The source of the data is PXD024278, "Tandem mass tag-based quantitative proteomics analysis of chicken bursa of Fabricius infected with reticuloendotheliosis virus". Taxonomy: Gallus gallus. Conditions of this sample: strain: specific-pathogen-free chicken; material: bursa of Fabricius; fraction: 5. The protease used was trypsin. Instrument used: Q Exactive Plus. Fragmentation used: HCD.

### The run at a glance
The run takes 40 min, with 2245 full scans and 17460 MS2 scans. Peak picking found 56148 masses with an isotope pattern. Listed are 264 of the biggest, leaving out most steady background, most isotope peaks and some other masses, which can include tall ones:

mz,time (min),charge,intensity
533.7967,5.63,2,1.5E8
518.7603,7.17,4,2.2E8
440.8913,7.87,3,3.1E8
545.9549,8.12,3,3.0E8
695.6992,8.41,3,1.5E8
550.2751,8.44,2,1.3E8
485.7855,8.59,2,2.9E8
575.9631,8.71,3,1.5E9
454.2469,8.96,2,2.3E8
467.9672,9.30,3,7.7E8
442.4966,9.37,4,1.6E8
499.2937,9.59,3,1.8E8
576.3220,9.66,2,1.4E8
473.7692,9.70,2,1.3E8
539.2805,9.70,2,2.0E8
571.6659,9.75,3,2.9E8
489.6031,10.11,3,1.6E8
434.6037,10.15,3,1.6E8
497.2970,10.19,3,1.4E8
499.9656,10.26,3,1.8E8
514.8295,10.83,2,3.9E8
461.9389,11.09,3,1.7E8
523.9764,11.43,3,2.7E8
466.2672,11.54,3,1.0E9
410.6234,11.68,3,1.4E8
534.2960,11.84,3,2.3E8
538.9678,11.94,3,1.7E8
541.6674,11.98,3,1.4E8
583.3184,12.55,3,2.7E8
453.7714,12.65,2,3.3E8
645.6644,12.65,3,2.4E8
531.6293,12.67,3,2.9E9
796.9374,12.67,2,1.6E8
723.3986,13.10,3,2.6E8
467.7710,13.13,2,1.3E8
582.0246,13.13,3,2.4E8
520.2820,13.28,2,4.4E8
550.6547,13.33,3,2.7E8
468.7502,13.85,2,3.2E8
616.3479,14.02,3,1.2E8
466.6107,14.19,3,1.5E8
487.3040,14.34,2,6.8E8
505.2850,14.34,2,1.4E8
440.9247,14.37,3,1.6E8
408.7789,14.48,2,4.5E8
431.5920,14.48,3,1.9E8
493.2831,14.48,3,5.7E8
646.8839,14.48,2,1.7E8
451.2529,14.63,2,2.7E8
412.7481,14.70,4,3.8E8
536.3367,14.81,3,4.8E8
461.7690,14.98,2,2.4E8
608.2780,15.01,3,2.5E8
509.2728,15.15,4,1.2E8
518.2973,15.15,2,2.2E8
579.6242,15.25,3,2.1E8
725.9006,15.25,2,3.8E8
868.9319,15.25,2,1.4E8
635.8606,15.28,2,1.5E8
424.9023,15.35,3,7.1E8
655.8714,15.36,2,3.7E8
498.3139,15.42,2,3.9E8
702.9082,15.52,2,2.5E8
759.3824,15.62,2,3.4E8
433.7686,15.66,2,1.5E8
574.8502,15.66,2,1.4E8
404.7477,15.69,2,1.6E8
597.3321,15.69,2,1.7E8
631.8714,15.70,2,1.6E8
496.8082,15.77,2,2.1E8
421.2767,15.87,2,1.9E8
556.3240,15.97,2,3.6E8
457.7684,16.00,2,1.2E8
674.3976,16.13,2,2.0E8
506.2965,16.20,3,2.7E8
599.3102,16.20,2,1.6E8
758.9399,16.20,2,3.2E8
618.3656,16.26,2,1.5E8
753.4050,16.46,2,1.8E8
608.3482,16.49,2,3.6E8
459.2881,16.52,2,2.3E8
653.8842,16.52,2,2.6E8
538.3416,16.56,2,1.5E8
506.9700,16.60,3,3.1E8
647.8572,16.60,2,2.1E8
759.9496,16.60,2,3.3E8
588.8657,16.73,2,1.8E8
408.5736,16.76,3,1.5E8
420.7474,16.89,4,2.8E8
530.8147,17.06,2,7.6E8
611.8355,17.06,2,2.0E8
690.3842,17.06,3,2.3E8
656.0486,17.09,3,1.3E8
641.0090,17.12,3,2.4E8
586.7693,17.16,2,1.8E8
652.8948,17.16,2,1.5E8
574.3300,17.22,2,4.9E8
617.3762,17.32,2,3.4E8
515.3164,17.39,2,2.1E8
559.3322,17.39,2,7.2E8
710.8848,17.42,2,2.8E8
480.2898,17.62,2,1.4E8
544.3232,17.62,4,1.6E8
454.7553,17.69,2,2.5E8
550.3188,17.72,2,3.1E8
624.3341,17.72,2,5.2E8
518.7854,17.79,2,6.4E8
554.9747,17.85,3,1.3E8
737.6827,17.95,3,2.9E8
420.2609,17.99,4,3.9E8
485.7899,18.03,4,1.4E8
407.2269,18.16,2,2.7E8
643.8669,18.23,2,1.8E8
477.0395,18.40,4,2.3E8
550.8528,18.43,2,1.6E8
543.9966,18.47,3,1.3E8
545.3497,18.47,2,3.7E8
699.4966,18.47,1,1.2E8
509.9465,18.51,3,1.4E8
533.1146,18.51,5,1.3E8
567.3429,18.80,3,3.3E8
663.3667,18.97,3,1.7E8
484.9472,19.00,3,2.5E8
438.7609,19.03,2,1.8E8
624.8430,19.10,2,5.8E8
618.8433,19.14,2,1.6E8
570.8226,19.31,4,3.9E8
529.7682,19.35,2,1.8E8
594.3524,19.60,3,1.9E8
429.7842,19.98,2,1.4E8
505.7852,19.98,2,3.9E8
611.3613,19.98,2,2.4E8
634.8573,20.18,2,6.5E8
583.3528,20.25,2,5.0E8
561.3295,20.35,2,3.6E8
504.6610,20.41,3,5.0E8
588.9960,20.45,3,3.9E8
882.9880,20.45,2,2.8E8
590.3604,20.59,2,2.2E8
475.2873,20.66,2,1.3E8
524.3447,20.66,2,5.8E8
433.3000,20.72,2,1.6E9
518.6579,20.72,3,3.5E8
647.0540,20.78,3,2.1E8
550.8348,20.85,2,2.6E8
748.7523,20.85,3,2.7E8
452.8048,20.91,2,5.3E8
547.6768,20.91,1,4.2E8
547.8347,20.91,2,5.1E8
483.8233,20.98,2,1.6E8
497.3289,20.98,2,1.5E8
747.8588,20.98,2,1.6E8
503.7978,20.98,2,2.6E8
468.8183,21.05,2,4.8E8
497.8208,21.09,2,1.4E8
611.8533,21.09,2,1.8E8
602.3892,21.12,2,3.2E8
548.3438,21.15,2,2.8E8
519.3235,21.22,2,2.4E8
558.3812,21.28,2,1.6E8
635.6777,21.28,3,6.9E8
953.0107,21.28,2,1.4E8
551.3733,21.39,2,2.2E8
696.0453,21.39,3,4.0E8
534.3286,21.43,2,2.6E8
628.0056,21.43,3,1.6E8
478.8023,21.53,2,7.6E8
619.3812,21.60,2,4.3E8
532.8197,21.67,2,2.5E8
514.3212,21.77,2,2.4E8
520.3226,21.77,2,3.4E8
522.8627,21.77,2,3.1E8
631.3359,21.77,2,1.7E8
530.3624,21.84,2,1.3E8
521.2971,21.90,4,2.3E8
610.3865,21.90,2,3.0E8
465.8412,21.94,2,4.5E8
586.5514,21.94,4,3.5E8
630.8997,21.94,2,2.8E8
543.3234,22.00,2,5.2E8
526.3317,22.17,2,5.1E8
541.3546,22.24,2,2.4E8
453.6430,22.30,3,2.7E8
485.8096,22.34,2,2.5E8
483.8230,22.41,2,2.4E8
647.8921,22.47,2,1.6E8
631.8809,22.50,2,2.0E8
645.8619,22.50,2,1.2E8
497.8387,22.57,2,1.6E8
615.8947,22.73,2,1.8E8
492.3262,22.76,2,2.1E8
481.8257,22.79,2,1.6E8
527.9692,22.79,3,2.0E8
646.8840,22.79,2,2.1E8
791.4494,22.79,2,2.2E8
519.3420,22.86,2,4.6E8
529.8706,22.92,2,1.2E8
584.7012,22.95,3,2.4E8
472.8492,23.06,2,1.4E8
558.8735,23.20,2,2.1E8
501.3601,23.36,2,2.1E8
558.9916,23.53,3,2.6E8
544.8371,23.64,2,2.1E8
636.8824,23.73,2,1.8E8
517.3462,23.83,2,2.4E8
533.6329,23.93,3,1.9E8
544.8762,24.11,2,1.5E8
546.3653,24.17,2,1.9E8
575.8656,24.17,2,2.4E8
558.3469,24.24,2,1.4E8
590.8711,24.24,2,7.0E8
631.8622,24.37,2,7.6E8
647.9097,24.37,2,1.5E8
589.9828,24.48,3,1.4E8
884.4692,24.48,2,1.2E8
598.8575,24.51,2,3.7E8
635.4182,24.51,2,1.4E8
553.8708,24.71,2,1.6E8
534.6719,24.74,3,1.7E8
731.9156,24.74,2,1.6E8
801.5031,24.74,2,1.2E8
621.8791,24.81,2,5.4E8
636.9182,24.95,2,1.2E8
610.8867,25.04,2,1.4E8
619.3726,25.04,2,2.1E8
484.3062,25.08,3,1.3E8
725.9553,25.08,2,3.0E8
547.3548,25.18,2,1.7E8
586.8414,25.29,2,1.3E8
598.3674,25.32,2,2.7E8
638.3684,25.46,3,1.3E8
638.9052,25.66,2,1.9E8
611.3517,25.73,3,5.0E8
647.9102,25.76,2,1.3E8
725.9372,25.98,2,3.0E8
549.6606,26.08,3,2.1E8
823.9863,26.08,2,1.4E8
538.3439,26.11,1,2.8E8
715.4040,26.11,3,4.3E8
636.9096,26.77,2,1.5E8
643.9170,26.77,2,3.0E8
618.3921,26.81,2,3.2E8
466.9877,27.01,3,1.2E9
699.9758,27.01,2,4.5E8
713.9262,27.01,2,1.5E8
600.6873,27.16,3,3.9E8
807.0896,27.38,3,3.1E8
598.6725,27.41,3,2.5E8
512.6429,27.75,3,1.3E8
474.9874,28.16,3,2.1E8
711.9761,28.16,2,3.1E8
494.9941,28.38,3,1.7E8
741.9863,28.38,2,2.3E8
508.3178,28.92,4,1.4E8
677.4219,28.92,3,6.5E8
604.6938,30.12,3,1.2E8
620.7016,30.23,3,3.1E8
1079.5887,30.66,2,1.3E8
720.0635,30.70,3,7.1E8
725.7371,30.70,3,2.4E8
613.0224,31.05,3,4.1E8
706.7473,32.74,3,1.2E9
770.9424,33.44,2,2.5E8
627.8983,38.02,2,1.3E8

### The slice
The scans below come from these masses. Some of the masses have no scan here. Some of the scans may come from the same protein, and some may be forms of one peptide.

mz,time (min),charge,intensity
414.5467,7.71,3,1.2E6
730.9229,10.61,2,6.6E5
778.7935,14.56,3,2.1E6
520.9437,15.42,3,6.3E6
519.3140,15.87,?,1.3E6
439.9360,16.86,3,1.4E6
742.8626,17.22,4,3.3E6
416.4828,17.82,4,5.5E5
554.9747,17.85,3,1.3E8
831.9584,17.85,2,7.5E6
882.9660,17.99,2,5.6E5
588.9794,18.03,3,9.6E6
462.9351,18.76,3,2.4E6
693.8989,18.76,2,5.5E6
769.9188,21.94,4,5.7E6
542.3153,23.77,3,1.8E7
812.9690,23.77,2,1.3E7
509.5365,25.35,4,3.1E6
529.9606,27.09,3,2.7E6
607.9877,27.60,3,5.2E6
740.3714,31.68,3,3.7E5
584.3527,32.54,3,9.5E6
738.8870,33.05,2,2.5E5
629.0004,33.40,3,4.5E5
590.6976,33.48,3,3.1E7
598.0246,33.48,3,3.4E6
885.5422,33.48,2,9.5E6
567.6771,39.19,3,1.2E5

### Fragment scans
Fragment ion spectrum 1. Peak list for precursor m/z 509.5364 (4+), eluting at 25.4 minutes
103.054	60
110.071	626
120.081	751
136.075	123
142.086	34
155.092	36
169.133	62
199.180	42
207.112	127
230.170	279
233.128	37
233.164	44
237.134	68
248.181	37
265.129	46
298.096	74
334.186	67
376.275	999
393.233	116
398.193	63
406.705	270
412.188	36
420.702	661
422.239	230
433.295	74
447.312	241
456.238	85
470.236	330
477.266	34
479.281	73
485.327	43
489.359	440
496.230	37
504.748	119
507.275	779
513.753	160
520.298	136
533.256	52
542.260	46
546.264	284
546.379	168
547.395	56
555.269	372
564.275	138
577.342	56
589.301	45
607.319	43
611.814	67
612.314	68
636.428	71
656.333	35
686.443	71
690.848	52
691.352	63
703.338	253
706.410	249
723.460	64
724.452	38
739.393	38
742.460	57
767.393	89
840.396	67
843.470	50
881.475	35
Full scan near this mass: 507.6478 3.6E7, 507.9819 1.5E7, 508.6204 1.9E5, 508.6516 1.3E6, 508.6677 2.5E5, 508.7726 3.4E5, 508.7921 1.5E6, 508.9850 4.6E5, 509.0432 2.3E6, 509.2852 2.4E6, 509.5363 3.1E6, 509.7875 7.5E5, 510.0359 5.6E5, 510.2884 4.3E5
Fragment ions: imm(H) at 110.07, imm(F) at 120.08, tag ion at 230.17, internal HV at 237.13, y1 at 376.28, b6-NH3²⁺ at 412.19, b6²⁺ at 420.70, b7²⁺ at 470.24, y2 at 489.36, b8-H2O²⁺ at 504.75, b8²⁺ at 513.75, b9-H2O²⁺ at 555.27, b9²⁺ at 564.28, b4 at 589.30, b10-H2O²⁺ at 611.81, b10-H2O²⁺ 13C at 612.31, y3 at 636.43, b11²⁺ at 656.33, b12-H2O²⁺ at 690.85, b12-H2O²⁺ 13C at 691.35, b5 at 703.34, y4 at 723.46, b6 at 840.40
Best match: [+229.1629]-GAC[+57.0215]ANHVSTIASFLK[+229.1629] with an M+1 precursor 99%

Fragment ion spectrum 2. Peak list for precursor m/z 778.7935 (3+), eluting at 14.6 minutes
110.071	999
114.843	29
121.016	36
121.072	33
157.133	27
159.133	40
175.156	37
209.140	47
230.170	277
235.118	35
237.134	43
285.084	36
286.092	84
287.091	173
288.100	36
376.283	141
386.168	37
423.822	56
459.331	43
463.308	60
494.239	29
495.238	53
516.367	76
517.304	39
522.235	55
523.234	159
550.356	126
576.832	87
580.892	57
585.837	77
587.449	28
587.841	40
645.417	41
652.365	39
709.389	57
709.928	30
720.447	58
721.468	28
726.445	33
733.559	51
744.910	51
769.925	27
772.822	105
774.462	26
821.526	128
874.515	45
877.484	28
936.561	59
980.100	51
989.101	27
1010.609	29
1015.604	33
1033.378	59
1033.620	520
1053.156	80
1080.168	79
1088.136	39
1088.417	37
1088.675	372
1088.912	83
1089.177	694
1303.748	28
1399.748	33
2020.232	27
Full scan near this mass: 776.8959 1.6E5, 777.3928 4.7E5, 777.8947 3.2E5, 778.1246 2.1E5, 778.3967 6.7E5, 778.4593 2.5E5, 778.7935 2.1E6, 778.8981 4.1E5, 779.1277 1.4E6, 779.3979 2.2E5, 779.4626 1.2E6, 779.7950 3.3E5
Fragment ions: tag ion at 230.17, y4²⁺ at 459.33, y8²⁺ at 709.93
Best match: [+229.1629]-K[+229.1629]AEEEEENALK[+229.1629]K[+229.1629] 60% or another sequence or form 40%

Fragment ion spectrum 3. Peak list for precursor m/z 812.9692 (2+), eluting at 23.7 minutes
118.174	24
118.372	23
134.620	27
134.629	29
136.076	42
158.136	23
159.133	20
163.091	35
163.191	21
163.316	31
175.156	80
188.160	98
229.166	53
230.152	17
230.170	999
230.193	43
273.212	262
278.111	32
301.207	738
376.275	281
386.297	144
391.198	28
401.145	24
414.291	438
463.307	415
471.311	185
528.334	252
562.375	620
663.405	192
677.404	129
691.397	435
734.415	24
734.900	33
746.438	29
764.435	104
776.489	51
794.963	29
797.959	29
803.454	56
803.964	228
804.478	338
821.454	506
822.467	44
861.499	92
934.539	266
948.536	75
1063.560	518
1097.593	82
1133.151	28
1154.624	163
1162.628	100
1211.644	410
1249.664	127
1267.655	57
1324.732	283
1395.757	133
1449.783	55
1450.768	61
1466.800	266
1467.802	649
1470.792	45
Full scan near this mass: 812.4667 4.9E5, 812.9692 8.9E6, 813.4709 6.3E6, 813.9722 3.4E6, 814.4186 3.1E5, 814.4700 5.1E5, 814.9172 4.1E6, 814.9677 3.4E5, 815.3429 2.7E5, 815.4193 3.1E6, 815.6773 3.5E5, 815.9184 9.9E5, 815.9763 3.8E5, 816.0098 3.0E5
Fragment ions: imm(Y) at 136.08, tag ion at 230.17, a1 at 273.21, internal GGY at 278.11, b1 at 301.21, y1 at 376.28, a2 at 386.30, internal LGGY at 391.20, b2 at 414.29, y2 at 463.31, b3 at 471.31, b4 at 528.33, y3 at 562.38, a5 at 663.41, y4 at 677.40, b5 at 691.40, y5 at 764.44, a6 at 776.49, precursor-H2O²⁺ at 803.96, b6 at 804.48, y6 at 821.45, b7 at 861.50, y7 at 934.54, b8 at 948.54, b9 at 1063.56, y8 at 1097.59, y9 at 1154.62, b10 at 1162.63, y10 at 1211.64, b11 at 1249.66, y11 at 1324.73
Best match: [+229.1629]-ALGGYLGSDVSK[+229.1629] 99%

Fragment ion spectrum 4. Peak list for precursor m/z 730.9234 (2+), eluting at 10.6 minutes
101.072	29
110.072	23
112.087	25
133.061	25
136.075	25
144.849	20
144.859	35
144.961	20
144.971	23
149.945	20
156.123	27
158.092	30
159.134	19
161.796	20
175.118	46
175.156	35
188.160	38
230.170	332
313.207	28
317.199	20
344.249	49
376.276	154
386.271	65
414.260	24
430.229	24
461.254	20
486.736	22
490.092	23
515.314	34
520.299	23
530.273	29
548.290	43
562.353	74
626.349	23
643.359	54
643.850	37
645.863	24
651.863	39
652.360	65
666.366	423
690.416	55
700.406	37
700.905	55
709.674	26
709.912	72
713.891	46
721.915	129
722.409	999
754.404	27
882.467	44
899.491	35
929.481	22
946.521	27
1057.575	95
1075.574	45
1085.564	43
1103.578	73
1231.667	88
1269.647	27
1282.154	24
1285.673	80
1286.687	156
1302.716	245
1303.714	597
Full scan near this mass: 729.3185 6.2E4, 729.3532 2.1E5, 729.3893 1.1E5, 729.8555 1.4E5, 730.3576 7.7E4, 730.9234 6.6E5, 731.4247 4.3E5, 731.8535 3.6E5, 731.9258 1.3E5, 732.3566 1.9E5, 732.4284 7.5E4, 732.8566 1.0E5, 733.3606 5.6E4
Fragment ions: imm(Q) at 101.07, imm(R-NH3) at 112.09, tag ion at 230.17, y1 at 376.28, b1 at 386.27, b2 at 515.31, y2 at 562.35, b3-NH3 at 626.35, y3 at 690.42, precursor-H2O²⁺ at 721.92, precursor-NH3²⁺ at 722.41, b4-NH3 at 754.40, b5-NH3 at 882.47, b5 at 899.49, y5 at 946.52, y6-H2O at 1057.58, y6 at 1075.57, b6 at 1085.56
Best match: [+229.1629]-REQQQWK[+229.1629] 95%

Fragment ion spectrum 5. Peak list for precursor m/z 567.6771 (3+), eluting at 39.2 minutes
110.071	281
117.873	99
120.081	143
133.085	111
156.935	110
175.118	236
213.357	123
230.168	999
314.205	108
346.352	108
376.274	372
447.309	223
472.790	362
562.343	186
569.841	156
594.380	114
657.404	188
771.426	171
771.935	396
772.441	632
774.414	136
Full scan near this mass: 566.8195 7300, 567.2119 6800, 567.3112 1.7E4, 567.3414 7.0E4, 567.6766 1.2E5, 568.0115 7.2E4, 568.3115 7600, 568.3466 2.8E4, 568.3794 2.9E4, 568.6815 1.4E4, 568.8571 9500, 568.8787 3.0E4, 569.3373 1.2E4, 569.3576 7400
Fragment ions: nothing assigned
Best match: none found

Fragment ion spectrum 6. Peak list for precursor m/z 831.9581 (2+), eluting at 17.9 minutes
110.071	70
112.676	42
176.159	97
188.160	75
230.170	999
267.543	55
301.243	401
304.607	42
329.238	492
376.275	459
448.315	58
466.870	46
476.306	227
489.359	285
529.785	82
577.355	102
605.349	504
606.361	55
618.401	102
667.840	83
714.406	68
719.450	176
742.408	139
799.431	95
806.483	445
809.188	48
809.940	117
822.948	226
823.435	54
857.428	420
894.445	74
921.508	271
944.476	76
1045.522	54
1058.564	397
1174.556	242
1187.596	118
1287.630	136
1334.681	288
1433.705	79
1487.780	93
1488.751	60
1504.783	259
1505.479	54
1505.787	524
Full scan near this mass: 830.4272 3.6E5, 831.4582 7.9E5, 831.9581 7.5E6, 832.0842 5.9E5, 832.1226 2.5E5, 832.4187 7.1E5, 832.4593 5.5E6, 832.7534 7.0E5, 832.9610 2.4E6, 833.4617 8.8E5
Fragment ions: imm(H) at 110.07, tag ion at 230.17, a1 at 301.24, b1 at 329.24, y1 at 376.28, a2 at 448.32, b2 at 476.31, y2 at 489.36, y7²⁺ at 529.79, a3 at 577.36, b3 at 605.35, y3 at 618.40, y9²⁺ at 667.84, y4 at 719.45, b4 at 742.41, y5 at 806.48, precursor-H2O²⁺ at 822.95, precursor-NH3²⁺ at 823.44, b5 at 857.43, y6 at 921.51, b6 at 944.48, b7 at 1045.52, y7 at 1058.56, b8 at 1174.56, y8 at 1187.60, b9 at 1287.63, y9 at 1334.68
Best match: [+229.1629]-VFEHDSTELK[+229.1629] 99%

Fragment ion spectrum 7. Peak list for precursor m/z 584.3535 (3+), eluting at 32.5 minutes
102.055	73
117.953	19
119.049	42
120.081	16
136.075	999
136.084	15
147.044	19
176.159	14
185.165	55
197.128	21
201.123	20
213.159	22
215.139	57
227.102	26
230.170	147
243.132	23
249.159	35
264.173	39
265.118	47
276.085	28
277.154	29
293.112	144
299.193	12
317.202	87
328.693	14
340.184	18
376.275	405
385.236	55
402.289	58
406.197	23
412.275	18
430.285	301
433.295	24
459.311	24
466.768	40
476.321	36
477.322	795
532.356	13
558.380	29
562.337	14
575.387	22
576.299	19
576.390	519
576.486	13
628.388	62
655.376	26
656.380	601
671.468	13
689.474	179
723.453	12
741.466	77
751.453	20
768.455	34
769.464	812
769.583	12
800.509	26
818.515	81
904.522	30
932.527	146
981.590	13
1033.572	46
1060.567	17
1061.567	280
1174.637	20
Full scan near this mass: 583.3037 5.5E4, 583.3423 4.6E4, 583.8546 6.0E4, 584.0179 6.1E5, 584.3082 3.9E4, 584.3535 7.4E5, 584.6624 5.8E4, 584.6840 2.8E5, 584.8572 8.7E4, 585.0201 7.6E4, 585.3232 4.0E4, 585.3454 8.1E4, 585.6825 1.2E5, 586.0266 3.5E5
Fragment ions: nothing assigned
Best match: no peptide assigned

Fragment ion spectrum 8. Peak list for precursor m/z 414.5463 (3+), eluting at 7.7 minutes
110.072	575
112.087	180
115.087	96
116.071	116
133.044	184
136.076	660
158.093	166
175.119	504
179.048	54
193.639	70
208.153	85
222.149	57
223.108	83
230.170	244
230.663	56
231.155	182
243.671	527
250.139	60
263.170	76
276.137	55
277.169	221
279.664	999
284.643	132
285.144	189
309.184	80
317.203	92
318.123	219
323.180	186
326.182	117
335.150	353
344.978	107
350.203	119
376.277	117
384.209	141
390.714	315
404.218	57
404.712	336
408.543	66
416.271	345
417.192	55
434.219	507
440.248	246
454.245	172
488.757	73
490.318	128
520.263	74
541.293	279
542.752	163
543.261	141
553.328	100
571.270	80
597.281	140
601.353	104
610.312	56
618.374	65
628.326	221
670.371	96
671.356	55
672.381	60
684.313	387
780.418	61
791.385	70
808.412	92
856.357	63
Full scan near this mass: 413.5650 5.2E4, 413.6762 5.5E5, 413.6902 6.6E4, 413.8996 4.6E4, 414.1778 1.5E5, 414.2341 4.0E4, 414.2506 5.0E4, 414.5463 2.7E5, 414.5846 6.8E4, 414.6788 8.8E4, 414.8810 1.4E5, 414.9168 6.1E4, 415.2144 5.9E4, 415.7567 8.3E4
Fragment ions: imm(R-NH3) at 112.09, imm(C(cam)) at 133.04, imm(Y) at 136.08, y1-NH3 at 158.09, y1 at 175.12, b1²⁺ at 193.64, b2²⁺ at 222.15, tag ion at 230.17, b3²⁺ at 279.66, y2-NH3 at 318.12, b4²⁺ at 323.18, y2 at 335.15, b5²⁺ at 404.71, precursor-H2O³⁺ at 408.54, y3-NH3 at 417.19, y3 at 434.22, b6²⁺ at 454.25, b3-NH3 at 541.29, y4 at 597.28, b4-NH3 at 628.33, y5 at 684.31, a5 at 780.42, b5-NH3 at 791.39, b5 at 808.41, y7 at 856.36
Best match: [+229.1629]-RGDSYVC[+57.0215]R 99%

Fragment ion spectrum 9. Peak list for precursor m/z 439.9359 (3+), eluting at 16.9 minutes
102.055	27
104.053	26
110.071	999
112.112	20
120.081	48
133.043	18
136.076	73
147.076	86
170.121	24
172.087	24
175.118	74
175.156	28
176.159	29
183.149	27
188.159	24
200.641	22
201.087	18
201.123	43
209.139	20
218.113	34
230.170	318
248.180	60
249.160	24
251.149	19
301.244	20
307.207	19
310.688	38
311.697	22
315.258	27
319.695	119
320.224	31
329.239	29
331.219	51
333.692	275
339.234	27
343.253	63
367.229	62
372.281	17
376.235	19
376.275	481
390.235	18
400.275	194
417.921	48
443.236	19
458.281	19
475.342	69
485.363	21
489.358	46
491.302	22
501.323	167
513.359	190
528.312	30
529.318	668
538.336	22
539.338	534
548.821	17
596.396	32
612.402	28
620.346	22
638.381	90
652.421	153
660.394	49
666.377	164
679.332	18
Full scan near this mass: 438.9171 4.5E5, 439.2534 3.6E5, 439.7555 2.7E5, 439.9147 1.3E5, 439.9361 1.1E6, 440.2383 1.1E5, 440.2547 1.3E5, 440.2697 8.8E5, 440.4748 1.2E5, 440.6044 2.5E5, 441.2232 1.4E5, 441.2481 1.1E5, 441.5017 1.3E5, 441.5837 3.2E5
Fragment ions: imm(E) at 102.06, imm(H) at 110.07, imm(Y) at 136.08, tag ion at 230.17, internal HL at 251.15, a1 at 315.26, b4²⁺ at 333.69, b1 at 343.25, a2 at 372.28, y1 at 376.28, b5²⁺ at 390.24, b2 at 400.28, a3 at 501.32, b3 at 529.32, y2 at 539.34, a4 at 638.38, y3 at 652.42, b4 at 666.38
Best match: [+229.1629]-LGEHLYK[+229.1629] 99%

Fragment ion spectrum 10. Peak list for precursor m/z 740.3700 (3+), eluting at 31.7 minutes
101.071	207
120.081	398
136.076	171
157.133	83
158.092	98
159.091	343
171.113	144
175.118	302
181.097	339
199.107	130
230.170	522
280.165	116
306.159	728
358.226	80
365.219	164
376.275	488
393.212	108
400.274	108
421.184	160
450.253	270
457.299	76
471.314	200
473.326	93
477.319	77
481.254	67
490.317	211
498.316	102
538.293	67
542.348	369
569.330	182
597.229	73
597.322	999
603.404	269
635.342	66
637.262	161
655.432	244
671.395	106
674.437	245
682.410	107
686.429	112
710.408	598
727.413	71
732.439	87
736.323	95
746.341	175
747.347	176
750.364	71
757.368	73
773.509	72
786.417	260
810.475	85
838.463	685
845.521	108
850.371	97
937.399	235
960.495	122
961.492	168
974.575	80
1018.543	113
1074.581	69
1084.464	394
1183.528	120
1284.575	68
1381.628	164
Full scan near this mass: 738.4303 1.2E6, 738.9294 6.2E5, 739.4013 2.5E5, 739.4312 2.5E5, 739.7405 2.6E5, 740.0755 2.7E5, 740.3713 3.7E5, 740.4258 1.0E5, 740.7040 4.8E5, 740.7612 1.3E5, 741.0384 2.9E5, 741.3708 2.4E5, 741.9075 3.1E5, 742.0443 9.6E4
Fragment ions: imm(Q) at 101.07, imm(F) at 120.08, imm(Y) at 136.08, y1-NH3 at 158.09, internal PT-CO at 171.11, y1 at 175.12, internal PT-H2O at 181.10, internal PT at 199.11, tag ion at 230.17, y2 at 306.16, y3 at 421.18, b2 at 450.25, a3 at 569.33, b3 at 597.32, y5 at 637.26, a4 at 682.41, b4 at 710.41, y6 at 736.32, y13-H2O²⁺ at 746.34, b5 at 838.46, y7 at 850.37, y8 at 937.40, b7-H2O at 1018.54, y9 at 1084.46, y10 at 1183.53, y11 at 1284.58, y12 at 1381.63
Best match: [+229.1629]-GYFIQPTVFSNVTDDMR 99%

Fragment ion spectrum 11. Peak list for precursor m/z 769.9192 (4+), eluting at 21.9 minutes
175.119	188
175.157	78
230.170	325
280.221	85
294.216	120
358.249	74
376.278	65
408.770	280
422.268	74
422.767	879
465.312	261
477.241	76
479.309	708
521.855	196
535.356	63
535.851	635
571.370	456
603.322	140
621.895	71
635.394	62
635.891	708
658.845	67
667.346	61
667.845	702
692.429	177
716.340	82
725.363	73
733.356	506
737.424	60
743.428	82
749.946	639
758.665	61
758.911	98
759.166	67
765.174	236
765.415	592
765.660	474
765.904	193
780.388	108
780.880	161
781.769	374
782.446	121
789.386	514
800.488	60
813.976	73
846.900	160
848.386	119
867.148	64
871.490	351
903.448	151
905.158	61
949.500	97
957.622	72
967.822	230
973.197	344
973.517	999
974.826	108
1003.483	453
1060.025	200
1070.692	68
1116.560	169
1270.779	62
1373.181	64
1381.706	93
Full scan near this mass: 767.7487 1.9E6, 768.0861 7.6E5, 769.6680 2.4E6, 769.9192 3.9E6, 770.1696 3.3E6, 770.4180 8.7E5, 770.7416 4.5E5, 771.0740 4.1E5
Fragment ions: y1 at 175.12, tag ion at 230.17, b1²⁺ at 294.22, b2²⁺ at 358.25, b3²⁺ at 422.77, y4 at 477.24, b4²⁺ at 479.31, b5²⁺ at 535.85, b6²⁺ at 571.37, y8²⁺ at 603.32, b7²⁺ at 635.89, y9-H2O²⁺ at 658.85, y9²⁺ at 667.85, b8²⁺ at 692.43, y10²⁺ at 725.36, y6 at 733.36, b13³⁺ at 743.43, b9²⁺ at 749.95, precursor-NH3⁴⁺ at 765.42, precursor-NH3⁴⁺ 13C at 765.66, precursor-NH3⁴⁺ 13C2 at 765.90, y11-H2O²⁺ at 780.39, y11-NH3²⁺ at 780.88, b14³⁺ at 781.77, y11²⁺ at 789.39, b10²⁺ at 813.98, y12²⁺ at 846.90, y7 at 848.39, b16³⁺ at 867.15, b11²⁺ at 871.49, y13²⁺ at 903.45, b17³⁺ at 905.16, b4 at 957.62, y15²⁺ at 1003.48, y16²⁺ at 1060.03, b5 at 1070.69, y17²⁺ at 1116.56, b7 at 1270.78
Best match: [+229.1629]-K[+229.1629]QELIAELDQDEK[+229.1629]DQQNTSR with an M+1 precursor 99%

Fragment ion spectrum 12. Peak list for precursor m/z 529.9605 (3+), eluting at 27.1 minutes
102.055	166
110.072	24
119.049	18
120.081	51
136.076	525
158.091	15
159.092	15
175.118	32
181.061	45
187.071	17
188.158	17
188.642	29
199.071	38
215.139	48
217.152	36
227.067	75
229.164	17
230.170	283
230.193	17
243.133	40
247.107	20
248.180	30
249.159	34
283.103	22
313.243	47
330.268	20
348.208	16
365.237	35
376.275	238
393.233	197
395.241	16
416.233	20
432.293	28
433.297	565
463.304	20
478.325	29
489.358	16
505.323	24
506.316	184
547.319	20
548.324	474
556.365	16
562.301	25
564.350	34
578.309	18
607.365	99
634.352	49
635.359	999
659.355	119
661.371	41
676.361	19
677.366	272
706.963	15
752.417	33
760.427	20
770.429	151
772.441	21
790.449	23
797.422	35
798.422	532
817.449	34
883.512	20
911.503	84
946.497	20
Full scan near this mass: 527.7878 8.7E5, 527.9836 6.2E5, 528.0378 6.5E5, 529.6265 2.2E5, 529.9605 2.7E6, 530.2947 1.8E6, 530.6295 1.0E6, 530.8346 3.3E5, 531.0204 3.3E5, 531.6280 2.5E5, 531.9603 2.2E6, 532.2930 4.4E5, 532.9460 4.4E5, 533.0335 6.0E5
Fragment ions: imm(E) at 102.06, imm(Y) at 136.08, y1²⁺ at 188.64, internal LE-CO at 215.14, y2²⁺ at 217.15, tag ion at 230.17, internal LE at 243.13, a1 at 365.24, y1 at 376.28, b1 at 393.23, y2 at 433.30, a2 at 478.33, b2 at 506.32, y3 at 548.32, a3 at 607.37, b3 at 635.36, y4-H2O at 659.36, y4 at 677.37, a4 at 770.43, y5-H2O at 772.44, y5 at 790.45, b4 at 798.42, a5 at 883.51, b5 at 911.50
Best match: [+229.1629]-YLEYLEDGK[+229.1629] 99%

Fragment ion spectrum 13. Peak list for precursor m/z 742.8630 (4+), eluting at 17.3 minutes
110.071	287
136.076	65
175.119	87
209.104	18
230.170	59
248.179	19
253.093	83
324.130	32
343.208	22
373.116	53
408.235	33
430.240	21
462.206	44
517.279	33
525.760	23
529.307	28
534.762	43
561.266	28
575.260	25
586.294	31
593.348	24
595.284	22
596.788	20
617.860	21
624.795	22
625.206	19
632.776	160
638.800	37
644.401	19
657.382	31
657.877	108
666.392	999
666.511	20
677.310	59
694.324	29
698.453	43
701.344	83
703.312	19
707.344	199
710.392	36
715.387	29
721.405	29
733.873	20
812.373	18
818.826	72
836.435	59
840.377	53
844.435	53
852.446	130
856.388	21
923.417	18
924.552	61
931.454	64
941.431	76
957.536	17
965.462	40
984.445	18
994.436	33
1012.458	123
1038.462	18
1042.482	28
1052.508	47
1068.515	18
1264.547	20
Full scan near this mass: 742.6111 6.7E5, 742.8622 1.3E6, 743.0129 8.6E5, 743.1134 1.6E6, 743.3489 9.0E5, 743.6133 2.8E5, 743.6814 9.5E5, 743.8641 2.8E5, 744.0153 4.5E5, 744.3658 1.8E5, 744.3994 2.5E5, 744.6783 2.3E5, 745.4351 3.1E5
Fragment ions: nothing assigned
Best match: unidentified

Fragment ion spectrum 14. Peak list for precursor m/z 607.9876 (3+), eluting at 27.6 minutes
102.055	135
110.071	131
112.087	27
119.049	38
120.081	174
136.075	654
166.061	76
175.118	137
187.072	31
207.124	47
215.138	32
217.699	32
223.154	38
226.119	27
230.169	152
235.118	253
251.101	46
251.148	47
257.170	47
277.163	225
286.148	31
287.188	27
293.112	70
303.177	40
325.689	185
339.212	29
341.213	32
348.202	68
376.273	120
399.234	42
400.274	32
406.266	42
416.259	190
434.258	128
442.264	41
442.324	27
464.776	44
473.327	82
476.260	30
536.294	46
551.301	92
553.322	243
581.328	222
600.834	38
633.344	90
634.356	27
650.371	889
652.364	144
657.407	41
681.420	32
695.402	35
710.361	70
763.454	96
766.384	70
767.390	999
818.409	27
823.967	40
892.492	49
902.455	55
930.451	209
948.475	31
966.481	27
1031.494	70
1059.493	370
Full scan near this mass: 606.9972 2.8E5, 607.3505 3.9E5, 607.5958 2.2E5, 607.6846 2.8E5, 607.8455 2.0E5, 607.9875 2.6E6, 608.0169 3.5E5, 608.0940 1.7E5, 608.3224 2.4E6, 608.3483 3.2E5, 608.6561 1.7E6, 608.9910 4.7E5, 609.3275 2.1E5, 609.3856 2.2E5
Fragment ions: imm(E) at 102.06, imm(H) at 110.07, imm(R-NH3) at 112.09, imm(F) at 120.08, imm(Y) at 136.08, y1 at 175.12, internal AD at 187.07, internal PH-CO at 207.12, internal HL-CO at 223.15, tag ion at 230.17, internal PH at 235.12, internal HL at 251.15, y4²⁺ at 277.16, y2-NH3 at 286.15, b1 at 287.19, internal YE at 293.11, y2 at 303.18, y5²⁺ at 325.69, internal IPH at 348.20, y3-NH3 at 399.23, a2 at 406.27, y3 at 416.26, b2 at 434.26, internal PHLQ at 476.26, y4-NH3 at 536.29, y4 at 553.32, b3 at 581.33, y5-NH3 at 633.34, b4-H2O at 634.36, y5 at 650.37, b4 at 652.36, y6 at 763.45, b5 at 767.39, y7 at 892.49, a6 at 902.46, b6 at 930.45, a7 at 1031.49, b7 at 1059.49
Best match: [+229.1629]-GFFADYEIPHLQR 99%

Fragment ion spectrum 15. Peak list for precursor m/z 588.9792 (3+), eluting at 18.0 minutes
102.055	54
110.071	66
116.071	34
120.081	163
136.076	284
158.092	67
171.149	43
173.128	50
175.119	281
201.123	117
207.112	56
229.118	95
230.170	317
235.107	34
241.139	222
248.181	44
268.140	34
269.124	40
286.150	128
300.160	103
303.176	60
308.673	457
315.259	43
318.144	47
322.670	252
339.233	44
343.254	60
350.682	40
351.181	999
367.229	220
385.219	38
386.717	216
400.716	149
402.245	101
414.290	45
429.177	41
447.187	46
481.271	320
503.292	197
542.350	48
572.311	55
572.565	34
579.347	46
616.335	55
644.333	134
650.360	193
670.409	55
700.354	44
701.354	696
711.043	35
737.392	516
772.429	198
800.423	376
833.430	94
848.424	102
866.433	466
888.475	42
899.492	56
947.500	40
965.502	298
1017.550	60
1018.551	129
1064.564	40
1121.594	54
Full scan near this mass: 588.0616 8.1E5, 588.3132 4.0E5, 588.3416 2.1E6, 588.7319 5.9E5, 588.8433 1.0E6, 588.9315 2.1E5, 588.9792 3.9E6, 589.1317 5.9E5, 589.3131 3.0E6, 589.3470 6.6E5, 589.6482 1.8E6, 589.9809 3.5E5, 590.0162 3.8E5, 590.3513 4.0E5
Fragment ions: imm(E) at 102.06, imm(H) at 110.07, imm(F) at 120.08, imm(Y) at 136.08, y1-NH3 at 158.09, internal TV-CO at 173.13, y1 at 175.12, internal TV at 201.12, internal SF-CO at 207.11, internal VE at 229.12, tag ion at 230.17, internal SF at 235.11, b2²⁺ at 241.14, y2-NH3 at 286.15, y2 at 303.18, b3²⁺ at 322.67, a1 at 339.23, b4²⁺ at 351.18, b1 at 367.23, y3-NH3 at 385.22, b5²⁺ at 400.72, y3 at 402.25, b2 at 481.27, y4 at 503.29, a3 at 616.34, b3 at 644.33, y5 at 650.36, b4 at 701.35, y6 at 737.39, a5 at 772.43, b5 at 800.42, y7-H2O at 848.42, y7 at 866.43, b6 at 899.49, y8-H2O at 947.50, y8 at 965.50, y9 at 1064.56, y10 at 1121.59
Best match: [+229.1629]-HNYGVVESFTVQR 99%

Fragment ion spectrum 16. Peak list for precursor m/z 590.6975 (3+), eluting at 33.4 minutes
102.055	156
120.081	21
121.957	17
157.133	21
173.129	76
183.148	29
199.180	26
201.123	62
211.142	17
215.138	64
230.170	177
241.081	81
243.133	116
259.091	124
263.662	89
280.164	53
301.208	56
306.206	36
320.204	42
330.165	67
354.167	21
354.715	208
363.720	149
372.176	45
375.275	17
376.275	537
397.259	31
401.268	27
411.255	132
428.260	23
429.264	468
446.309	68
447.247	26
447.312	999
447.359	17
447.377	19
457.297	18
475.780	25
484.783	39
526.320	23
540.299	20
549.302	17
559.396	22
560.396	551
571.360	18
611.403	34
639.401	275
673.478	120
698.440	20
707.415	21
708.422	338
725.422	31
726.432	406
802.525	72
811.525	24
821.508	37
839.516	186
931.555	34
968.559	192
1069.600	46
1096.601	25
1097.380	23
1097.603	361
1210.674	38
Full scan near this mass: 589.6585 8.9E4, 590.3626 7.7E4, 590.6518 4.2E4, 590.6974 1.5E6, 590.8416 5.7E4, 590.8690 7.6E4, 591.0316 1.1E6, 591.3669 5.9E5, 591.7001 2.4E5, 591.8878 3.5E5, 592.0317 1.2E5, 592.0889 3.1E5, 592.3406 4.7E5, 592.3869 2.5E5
Fragment ions: imm(E) at 102.06, internal LS-CO at 173.13, internal PL-CO at 183.15, internal LS at 201.12, internal PL at 211.14, internal LE-CO at 215.14, tag ion at 230.17, internal EE-H2O at 241.08, internal LE at 243.13, internal EE at 259.09, b1 at 301.21, internal SLE at 330.17, internal LEE-H2O at 354.17, internal LEE at 372.18, y1 at 376.28, a2 at 401.27, b2-H2O at 411.26, b2 at 429.26, y2 at 447.31, b3 at 526.32, internal PLSLE at 540.30, y3 at 560.40, a4 at 611.40, b4 at 639.40, y4 at 673.48, a5 at 698.44, b5-H2O at 708.42, b5 at 726.43, y5 at 802.53, a6 at 811.53, b6-H2O at 821.51, b6 at 839.52, y6 at 931.56, b7 at 968.56, a8 at 1069.60, b8 at 1097.60, b9 at 1210.67
Best match: [+229.1629]-AQPLSLEELLAK[+229.1629] 99%

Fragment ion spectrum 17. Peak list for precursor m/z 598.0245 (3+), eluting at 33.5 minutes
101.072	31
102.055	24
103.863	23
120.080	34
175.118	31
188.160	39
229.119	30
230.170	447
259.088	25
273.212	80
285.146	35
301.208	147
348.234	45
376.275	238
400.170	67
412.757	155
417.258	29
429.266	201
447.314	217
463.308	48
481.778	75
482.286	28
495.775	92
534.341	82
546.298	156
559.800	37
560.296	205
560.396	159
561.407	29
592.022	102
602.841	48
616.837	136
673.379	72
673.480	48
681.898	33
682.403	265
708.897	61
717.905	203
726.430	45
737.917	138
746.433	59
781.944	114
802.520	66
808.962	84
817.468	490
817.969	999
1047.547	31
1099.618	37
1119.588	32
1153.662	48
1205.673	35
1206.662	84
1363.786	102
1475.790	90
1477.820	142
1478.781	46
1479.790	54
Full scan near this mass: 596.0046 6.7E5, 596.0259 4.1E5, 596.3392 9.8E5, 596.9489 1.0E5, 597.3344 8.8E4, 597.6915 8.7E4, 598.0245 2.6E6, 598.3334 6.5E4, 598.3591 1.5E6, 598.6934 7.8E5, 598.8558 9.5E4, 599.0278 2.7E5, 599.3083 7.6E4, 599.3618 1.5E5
Against scan 16, this peptide measures about 21.98 Da heavier. Shared peaks include scan 16's b1, b2, b5, y1, y2, y3, y4 and y5. Moved by the same mass: that scan's b8 to 1119.59.
Fragment ions: imm(Q) at 101.07, imm(E) at 102.06, tag ion at 230.17, a1 at 273.21, b1 at 301.21, y1 at 376.28, b2 at 429.27, y2 at 447.31, y3 at 560.40, precursor-H2O³⁺ at 592.02, y4 at 673.48, y10²⁺ at 682.40, b5 at 726.43, y11-NH3²⁺ at 737.92, y11²⁺ at 746.43, y5 at 802.52, b8 at 1119.59, y8 at 1153.66
Best match: [+229.1629]-AQPLSLEELLAK[+229.1629] plus a sodium ion in place of a proton (+21.982 Da), site not determined 90%

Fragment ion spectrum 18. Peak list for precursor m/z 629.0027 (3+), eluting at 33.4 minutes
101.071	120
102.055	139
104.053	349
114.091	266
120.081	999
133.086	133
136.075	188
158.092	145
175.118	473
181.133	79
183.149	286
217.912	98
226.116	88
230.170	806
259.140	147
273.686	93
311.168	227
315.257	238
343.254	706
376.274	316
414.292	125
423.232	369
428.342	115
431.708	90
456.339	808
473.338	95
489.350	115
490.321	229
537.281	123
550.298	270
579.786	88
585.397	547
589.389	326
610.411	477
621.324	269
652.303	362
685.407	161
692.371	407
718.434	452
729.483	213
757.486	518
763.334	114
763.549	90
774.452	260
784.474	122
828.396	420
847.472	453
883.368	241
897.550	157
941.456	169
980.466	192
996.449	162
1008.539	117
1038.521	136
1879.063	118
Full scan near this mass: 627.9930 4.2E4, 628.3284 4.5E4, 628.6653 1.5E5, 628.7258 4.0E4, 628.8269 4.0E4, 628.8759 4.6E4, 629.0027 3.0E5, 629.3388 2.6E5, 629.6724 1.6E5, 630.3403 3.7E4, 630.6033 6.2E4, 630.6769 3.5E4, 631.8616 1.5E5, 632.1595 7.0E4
Fragment ions: imm(E) at 102.06, imm(F) at 120.08, imm(Y) at 136.08, y1-NH3 at 158.09, y1 at 175.12, tag ion at 230.17, a1 at 315.26, b1 at 343.25, b2 at 490.32, y4 at 550.30, b3 at 589.39, b4 at 718.43, b5 at 847.47, y8 at 1038.52
Best match: [+229.1629]-IFVEEPIYDEFVR 99%

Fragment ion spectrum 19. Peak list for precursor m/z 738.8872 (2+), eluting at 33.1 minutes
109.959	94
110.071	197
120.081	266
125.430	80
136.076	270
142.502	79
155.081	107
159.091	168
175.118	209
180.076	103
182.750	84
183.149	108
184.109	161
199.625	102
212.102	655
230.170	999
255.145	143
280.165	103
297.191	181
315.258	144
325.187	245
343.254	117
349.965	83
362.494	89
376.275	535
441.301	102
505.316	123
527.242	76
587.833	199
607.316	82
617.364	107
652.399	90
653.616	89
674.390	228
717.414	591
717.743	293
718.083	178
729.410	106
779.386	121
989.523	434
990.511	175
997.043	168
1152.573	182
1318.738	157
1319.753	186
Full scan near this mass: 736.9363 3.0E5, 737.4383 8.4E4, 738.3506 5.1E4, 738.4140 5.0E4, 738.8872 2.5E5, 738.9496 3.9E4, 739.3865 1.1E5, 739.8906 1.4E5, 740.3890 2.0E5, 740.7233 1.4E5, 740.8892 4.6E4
Fragment ions: nothing assigned
Best match: unassigned

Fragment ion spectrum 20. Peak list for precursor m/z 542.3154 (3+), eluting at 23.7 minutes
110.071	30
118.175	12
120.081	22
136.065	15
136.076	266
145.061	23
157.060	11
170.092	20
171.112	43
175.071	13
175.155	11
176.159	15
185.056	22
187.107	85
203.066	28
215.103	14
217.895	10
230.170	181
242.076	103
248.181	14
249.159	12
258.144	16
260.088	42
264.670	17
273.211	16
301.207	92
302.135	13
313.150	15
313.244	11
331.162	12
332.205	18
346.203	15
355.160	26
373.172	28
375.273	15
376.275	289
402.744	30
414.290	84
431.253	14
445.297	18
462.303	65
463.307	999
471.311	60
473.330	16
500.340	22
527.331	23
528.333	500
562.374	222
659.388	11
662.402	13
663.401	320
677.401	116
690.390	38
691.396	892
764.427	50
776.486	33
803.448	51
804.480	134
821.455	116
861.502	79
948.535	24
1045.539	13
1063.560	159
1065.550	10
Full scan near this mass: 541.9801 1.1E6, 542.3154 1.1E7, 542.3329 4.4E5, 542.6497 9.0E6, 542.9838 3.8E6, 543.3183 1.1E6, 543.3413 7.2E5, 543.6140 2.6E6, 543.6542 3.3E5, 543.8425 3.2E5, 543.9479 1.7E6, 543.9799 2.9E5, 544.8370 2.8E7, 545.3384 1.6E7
Same neutral mass as scan 3, at another charge and at about the same time. Recurring here: that scan's b8, b9, y1, y2, y3, y4, y5 and y6.
Fragment ions: imm(Y) at 136.08, internal GS at 145.06, internal LG at 171.11, internal SD-CO at 175.07, internal SD-H2O at 185.06, internal VS at 187.11, internal SD at 203.07, internal DV at 215.10, tag ion at 230.17, internal GSD-H2O at 242.08, internal LGS at 258.14, internal GSD at 260.09, a1 at 273.21, b1 at 301.21, internal SDV at 302.14, internal LGSD at 373.17, y1 at 376.28, b2 at 414.29, y2-H2O at 445.30, y2 at 463.31, b3 at 471.31, a4 at 500.34, b4 at 528.33, y3 at 562.37, y4-H2O at 659.39, a5 at 663.40, y4 at 677.40, b5 at 691.40, y5 at 764.43, a6 at 776.49, y6-H2O at 803.45, b6 at 804.48, y6 at 821.46, b7 at 861.50, b8 at 948.54, b9 at 1063.56
Best match: [+229.1629]-ALGGYLGSDVSK[+229.1629] 99%

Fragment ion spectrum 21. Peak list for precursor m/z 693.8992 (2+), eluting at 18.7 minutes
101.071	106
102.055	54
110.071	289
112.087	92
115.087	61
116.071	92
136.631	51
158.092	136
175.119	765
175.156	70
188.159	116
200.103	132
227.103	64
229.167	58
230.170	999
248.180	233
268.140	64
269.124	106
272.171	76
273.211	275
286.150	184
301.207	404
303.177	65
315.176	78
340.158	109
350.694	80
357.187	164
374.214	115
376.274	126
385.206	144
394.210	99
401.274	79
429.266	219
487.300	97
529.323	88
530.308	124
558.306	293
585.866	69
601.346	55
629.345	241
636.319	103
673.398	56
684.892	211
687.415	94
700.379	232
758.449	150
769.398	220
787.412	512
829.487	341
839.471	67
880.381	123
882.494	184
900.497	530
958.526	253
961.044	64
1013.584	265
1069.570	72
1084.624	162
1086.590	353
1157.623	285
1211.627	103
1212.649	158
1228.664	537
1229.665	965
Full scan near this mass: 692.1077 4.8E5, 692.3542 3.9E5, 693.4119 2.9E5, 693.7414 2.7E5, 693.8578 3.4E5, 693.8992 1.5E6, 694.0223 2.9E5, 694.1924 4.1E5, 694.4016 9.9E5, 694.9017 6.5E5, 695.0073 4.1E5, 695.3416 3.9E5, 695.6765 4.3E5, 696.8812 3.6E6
Fragment ions: imm(Q) at 101.07, imm(E) at 102.06, imm(R-NH3) at 112.09, y1-NH3 at 158.09, y1 at 175.12, internal AQ at 200.10, tag ion at 230.17, a1 at 273.21, y2-NH3 at 286.15, b1 at 301.21, y2 at 303.18, y3-NH3 at 357.19, y3 at 374.21, a2 at 401.27, b2 at 429.27, y4 at 487.30, a3 at 530.31, b3 at 558.31, a4 at 601.35, b4 at 629.35, precursor-H2O²⁺ at 684.89, y6 at 687.42, b5 at 700.38, y7 at 758.45, b6-H2O at 769.40, b6 at 787.41, y8 at 829.49, b7-H2O at 882.49, b7 at 900.50, y9 at 958.53, b8 at 1013.58, y10-NH3 at 1069.57, b9 at 1084.62, y10 at 1086.59
Best match: [+229.1629]-AQEAASLIAQR 99%

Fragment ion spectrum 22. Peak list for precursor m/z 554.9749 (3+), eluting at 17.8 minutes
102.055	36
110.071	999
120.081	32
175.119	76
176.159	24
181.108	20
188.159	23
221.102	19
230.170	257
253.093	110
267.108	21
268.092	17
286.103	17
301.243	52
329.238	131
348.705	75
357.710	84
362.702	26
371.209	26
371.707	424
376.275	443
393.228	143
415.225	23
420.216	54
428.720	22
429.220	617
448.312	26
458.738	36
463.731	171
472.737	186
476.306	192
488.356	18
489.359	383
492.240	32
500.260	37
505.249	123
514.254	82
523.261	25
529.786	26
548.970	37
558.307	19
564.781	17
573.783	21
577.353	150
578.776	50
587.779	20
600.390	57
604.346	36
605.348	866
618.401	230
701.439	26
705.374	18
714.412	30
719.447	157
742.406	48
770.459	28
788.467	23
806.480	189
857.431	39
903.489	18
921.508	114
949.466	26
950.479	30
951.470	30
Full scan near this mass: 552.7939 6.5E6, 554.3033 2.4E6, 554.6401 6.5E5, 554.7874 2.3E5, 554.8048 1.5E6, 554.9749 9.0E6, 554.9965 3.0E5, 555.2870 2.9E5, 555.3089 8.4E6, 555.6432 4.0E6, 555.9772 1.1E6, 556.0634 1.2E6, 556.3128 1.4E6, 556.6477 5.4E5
Same neutral mass as scan 6, in a different charge state and at about the same time. The peaks in common include that scan's b5, y1, y2, y3, y4, y5, y6 and y7²⁺.
Fragment ions: imm(E) at 102.06, imm(H) at 110.07, imm(F) at 120.08, tag ion at 230.17, internal HD at 253.09, internal EH at 267.11, a1 at 301.24, b1 at 329.24, b4-H2O²⁺ at 362.70, b4²⁺ at 371.71, y1 at 376.28, b5-H2O²⁺ at 420.22, b5²⁺ at 429.22, a2 at 448.31, b6-H2O²⁺ at 463.73, b6²⁺ at 472.74, b2 at 476.31, y2 at 489.36, b7-H2O²⁺ at 514.25, b7²⁺ at 523.26, y7²⁺ at 529.79, precursor-H2O³⁺ at 548.97, a3 at 577.35, b8-H2O²⁺ at 578.78, b8²⁺ at 587.78, y3-H2O at 600.39, b3 at 605.35, y3 at 618.40, y4-H2O at 701.44, a4 at 714.41, y4 at 719.45, b4 at 742.41, y5-H2O at 788.47, y5 at 806.48, b5 at 857.43, y6-H2O at 903.49, y6 at 921.51
Best match: [+229.1629]-VFEHDSTELK[+229.1629] 99%

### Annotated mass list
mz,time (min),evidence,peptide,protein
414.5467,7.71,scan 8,[+229.1629]-RGDSYVC[+57.0215]R,B-LB
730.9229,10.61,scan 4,[+229.1629]-REQQQWK[+229.1629],DBNL
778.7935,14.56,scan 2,[+229.1629]-K[+229.1629]AEEEEENALK[+229.1629]K[+229.1629] (uncertain),"RNA helicase (A0A8V0ZPM1), if the peptide is right"
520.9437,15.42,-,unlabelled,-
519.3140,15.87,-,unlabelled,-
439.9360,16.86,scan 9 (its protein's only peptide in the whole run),[+229.1629]-LGEHLYK[+229.1629],TNPO3 (rests on one peptide)
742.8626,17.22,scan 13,unlabelled,-
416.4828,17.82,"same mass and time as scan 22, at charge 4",[+229.1629]-VFEHDSTELK[+229.1629],ESD
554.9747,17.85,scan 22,[+229.1629]-VFEHDSTELK[+229.1629],ESD
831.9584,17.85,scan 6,[+229.1629]-VFEHDSTELK[+229.1629],ESD
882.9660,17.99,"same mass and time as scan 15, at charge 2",[+229.1629]-HNYGVVESFTVQR,B-LB
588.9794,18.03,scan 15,[+229.1629]-HNYGVVESFTVQR,B-LB
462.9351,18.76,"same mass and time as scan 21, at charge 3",[+229.1629]-AQEAASLIAQR,DBNL
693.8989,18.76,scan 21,[+229.1629]-AQEAASLIAQR,DBNL
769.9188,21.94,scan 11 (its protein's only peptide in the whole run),[+229.1629]-K[+229.1629]QELIAELDQDEK[+229.1629]DQQNTSR with an M+1 precursor,MAP3K7 (rests on one peptide)
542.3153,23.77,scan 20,[+229.1629]-ALGGYLGSDVSK[+229.1629],ESD
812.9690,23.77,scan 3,[+229.1629]-ALGGYLGSDVSK[+229.1629],ESD
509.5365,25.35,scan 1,[+229.1629]-GAC[+57.0215]ANHVSTIASFLK[+229.1629] with an M+1 precursor,DBNL
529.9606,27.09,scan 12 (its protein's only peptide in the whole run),[+229.1629]-YLEYLEDGK[+229.1629],WDR26 (rests on one peptide)
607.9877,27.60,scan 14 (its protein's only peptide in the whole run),[+229.1629]-GFFADYEIPHLQR,BST1 (rests on one peptide)
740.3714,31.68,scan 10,[+229.1629]-GYFIQPTVFSNVTDDMR,ALDH1A1
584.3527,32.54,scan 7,unlabelled,-
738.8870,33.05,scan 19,unlabelled,-
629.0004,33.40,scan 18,[+229.1629]-IFVEEPIYDEFVR,ALDH1A1
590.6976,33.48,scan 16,[+229.1629]-AQPLSLEELLAK[+229.1629],RNA helicase (A0A8V0ZPM1)
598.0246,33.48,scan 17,[+229.1629]-AQPLSLEELLAK[+229.1629] with a sodium ion in place of a proton (+21.982 Da); the site is not settled,RNA helicase (A0A8V0ZPM1)
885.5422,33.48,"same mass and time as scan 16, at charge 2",[+229.1629]-AQPLSLEELLAK[+229.1629],RNA helicase (A0A8V0ZPM1)
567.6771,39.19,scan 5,unlabelled,-

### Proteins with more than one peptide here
- Scans 1, 4 and 21: 3 peptides of Drebrin like (DBNL, A0A8V0Z2V6). These scans cover residues 95-109, 244-250 and 275-285 of its 454 residues.
- Scans 3, 6, 20 and 22: 2 peptides of S-formylglutathione hydrolase (ESD, A0A8V0XAV4). These scans cover residues 18-27 and 174-185 of its 269 residues.
- Scans 8 and 15: 2 peptides of MHC class II antigen beta chain (B-LB, F1C6X1). These scans cover residues 107-119 and 193-200 of its 263 residues.
- Scans 10 and 18: 2 peptides of Aldehyde dehydrogenase 1A1 (ALDH1A1, P27463). These scans cover residues 317-329 and 387-403 of its 509 residues.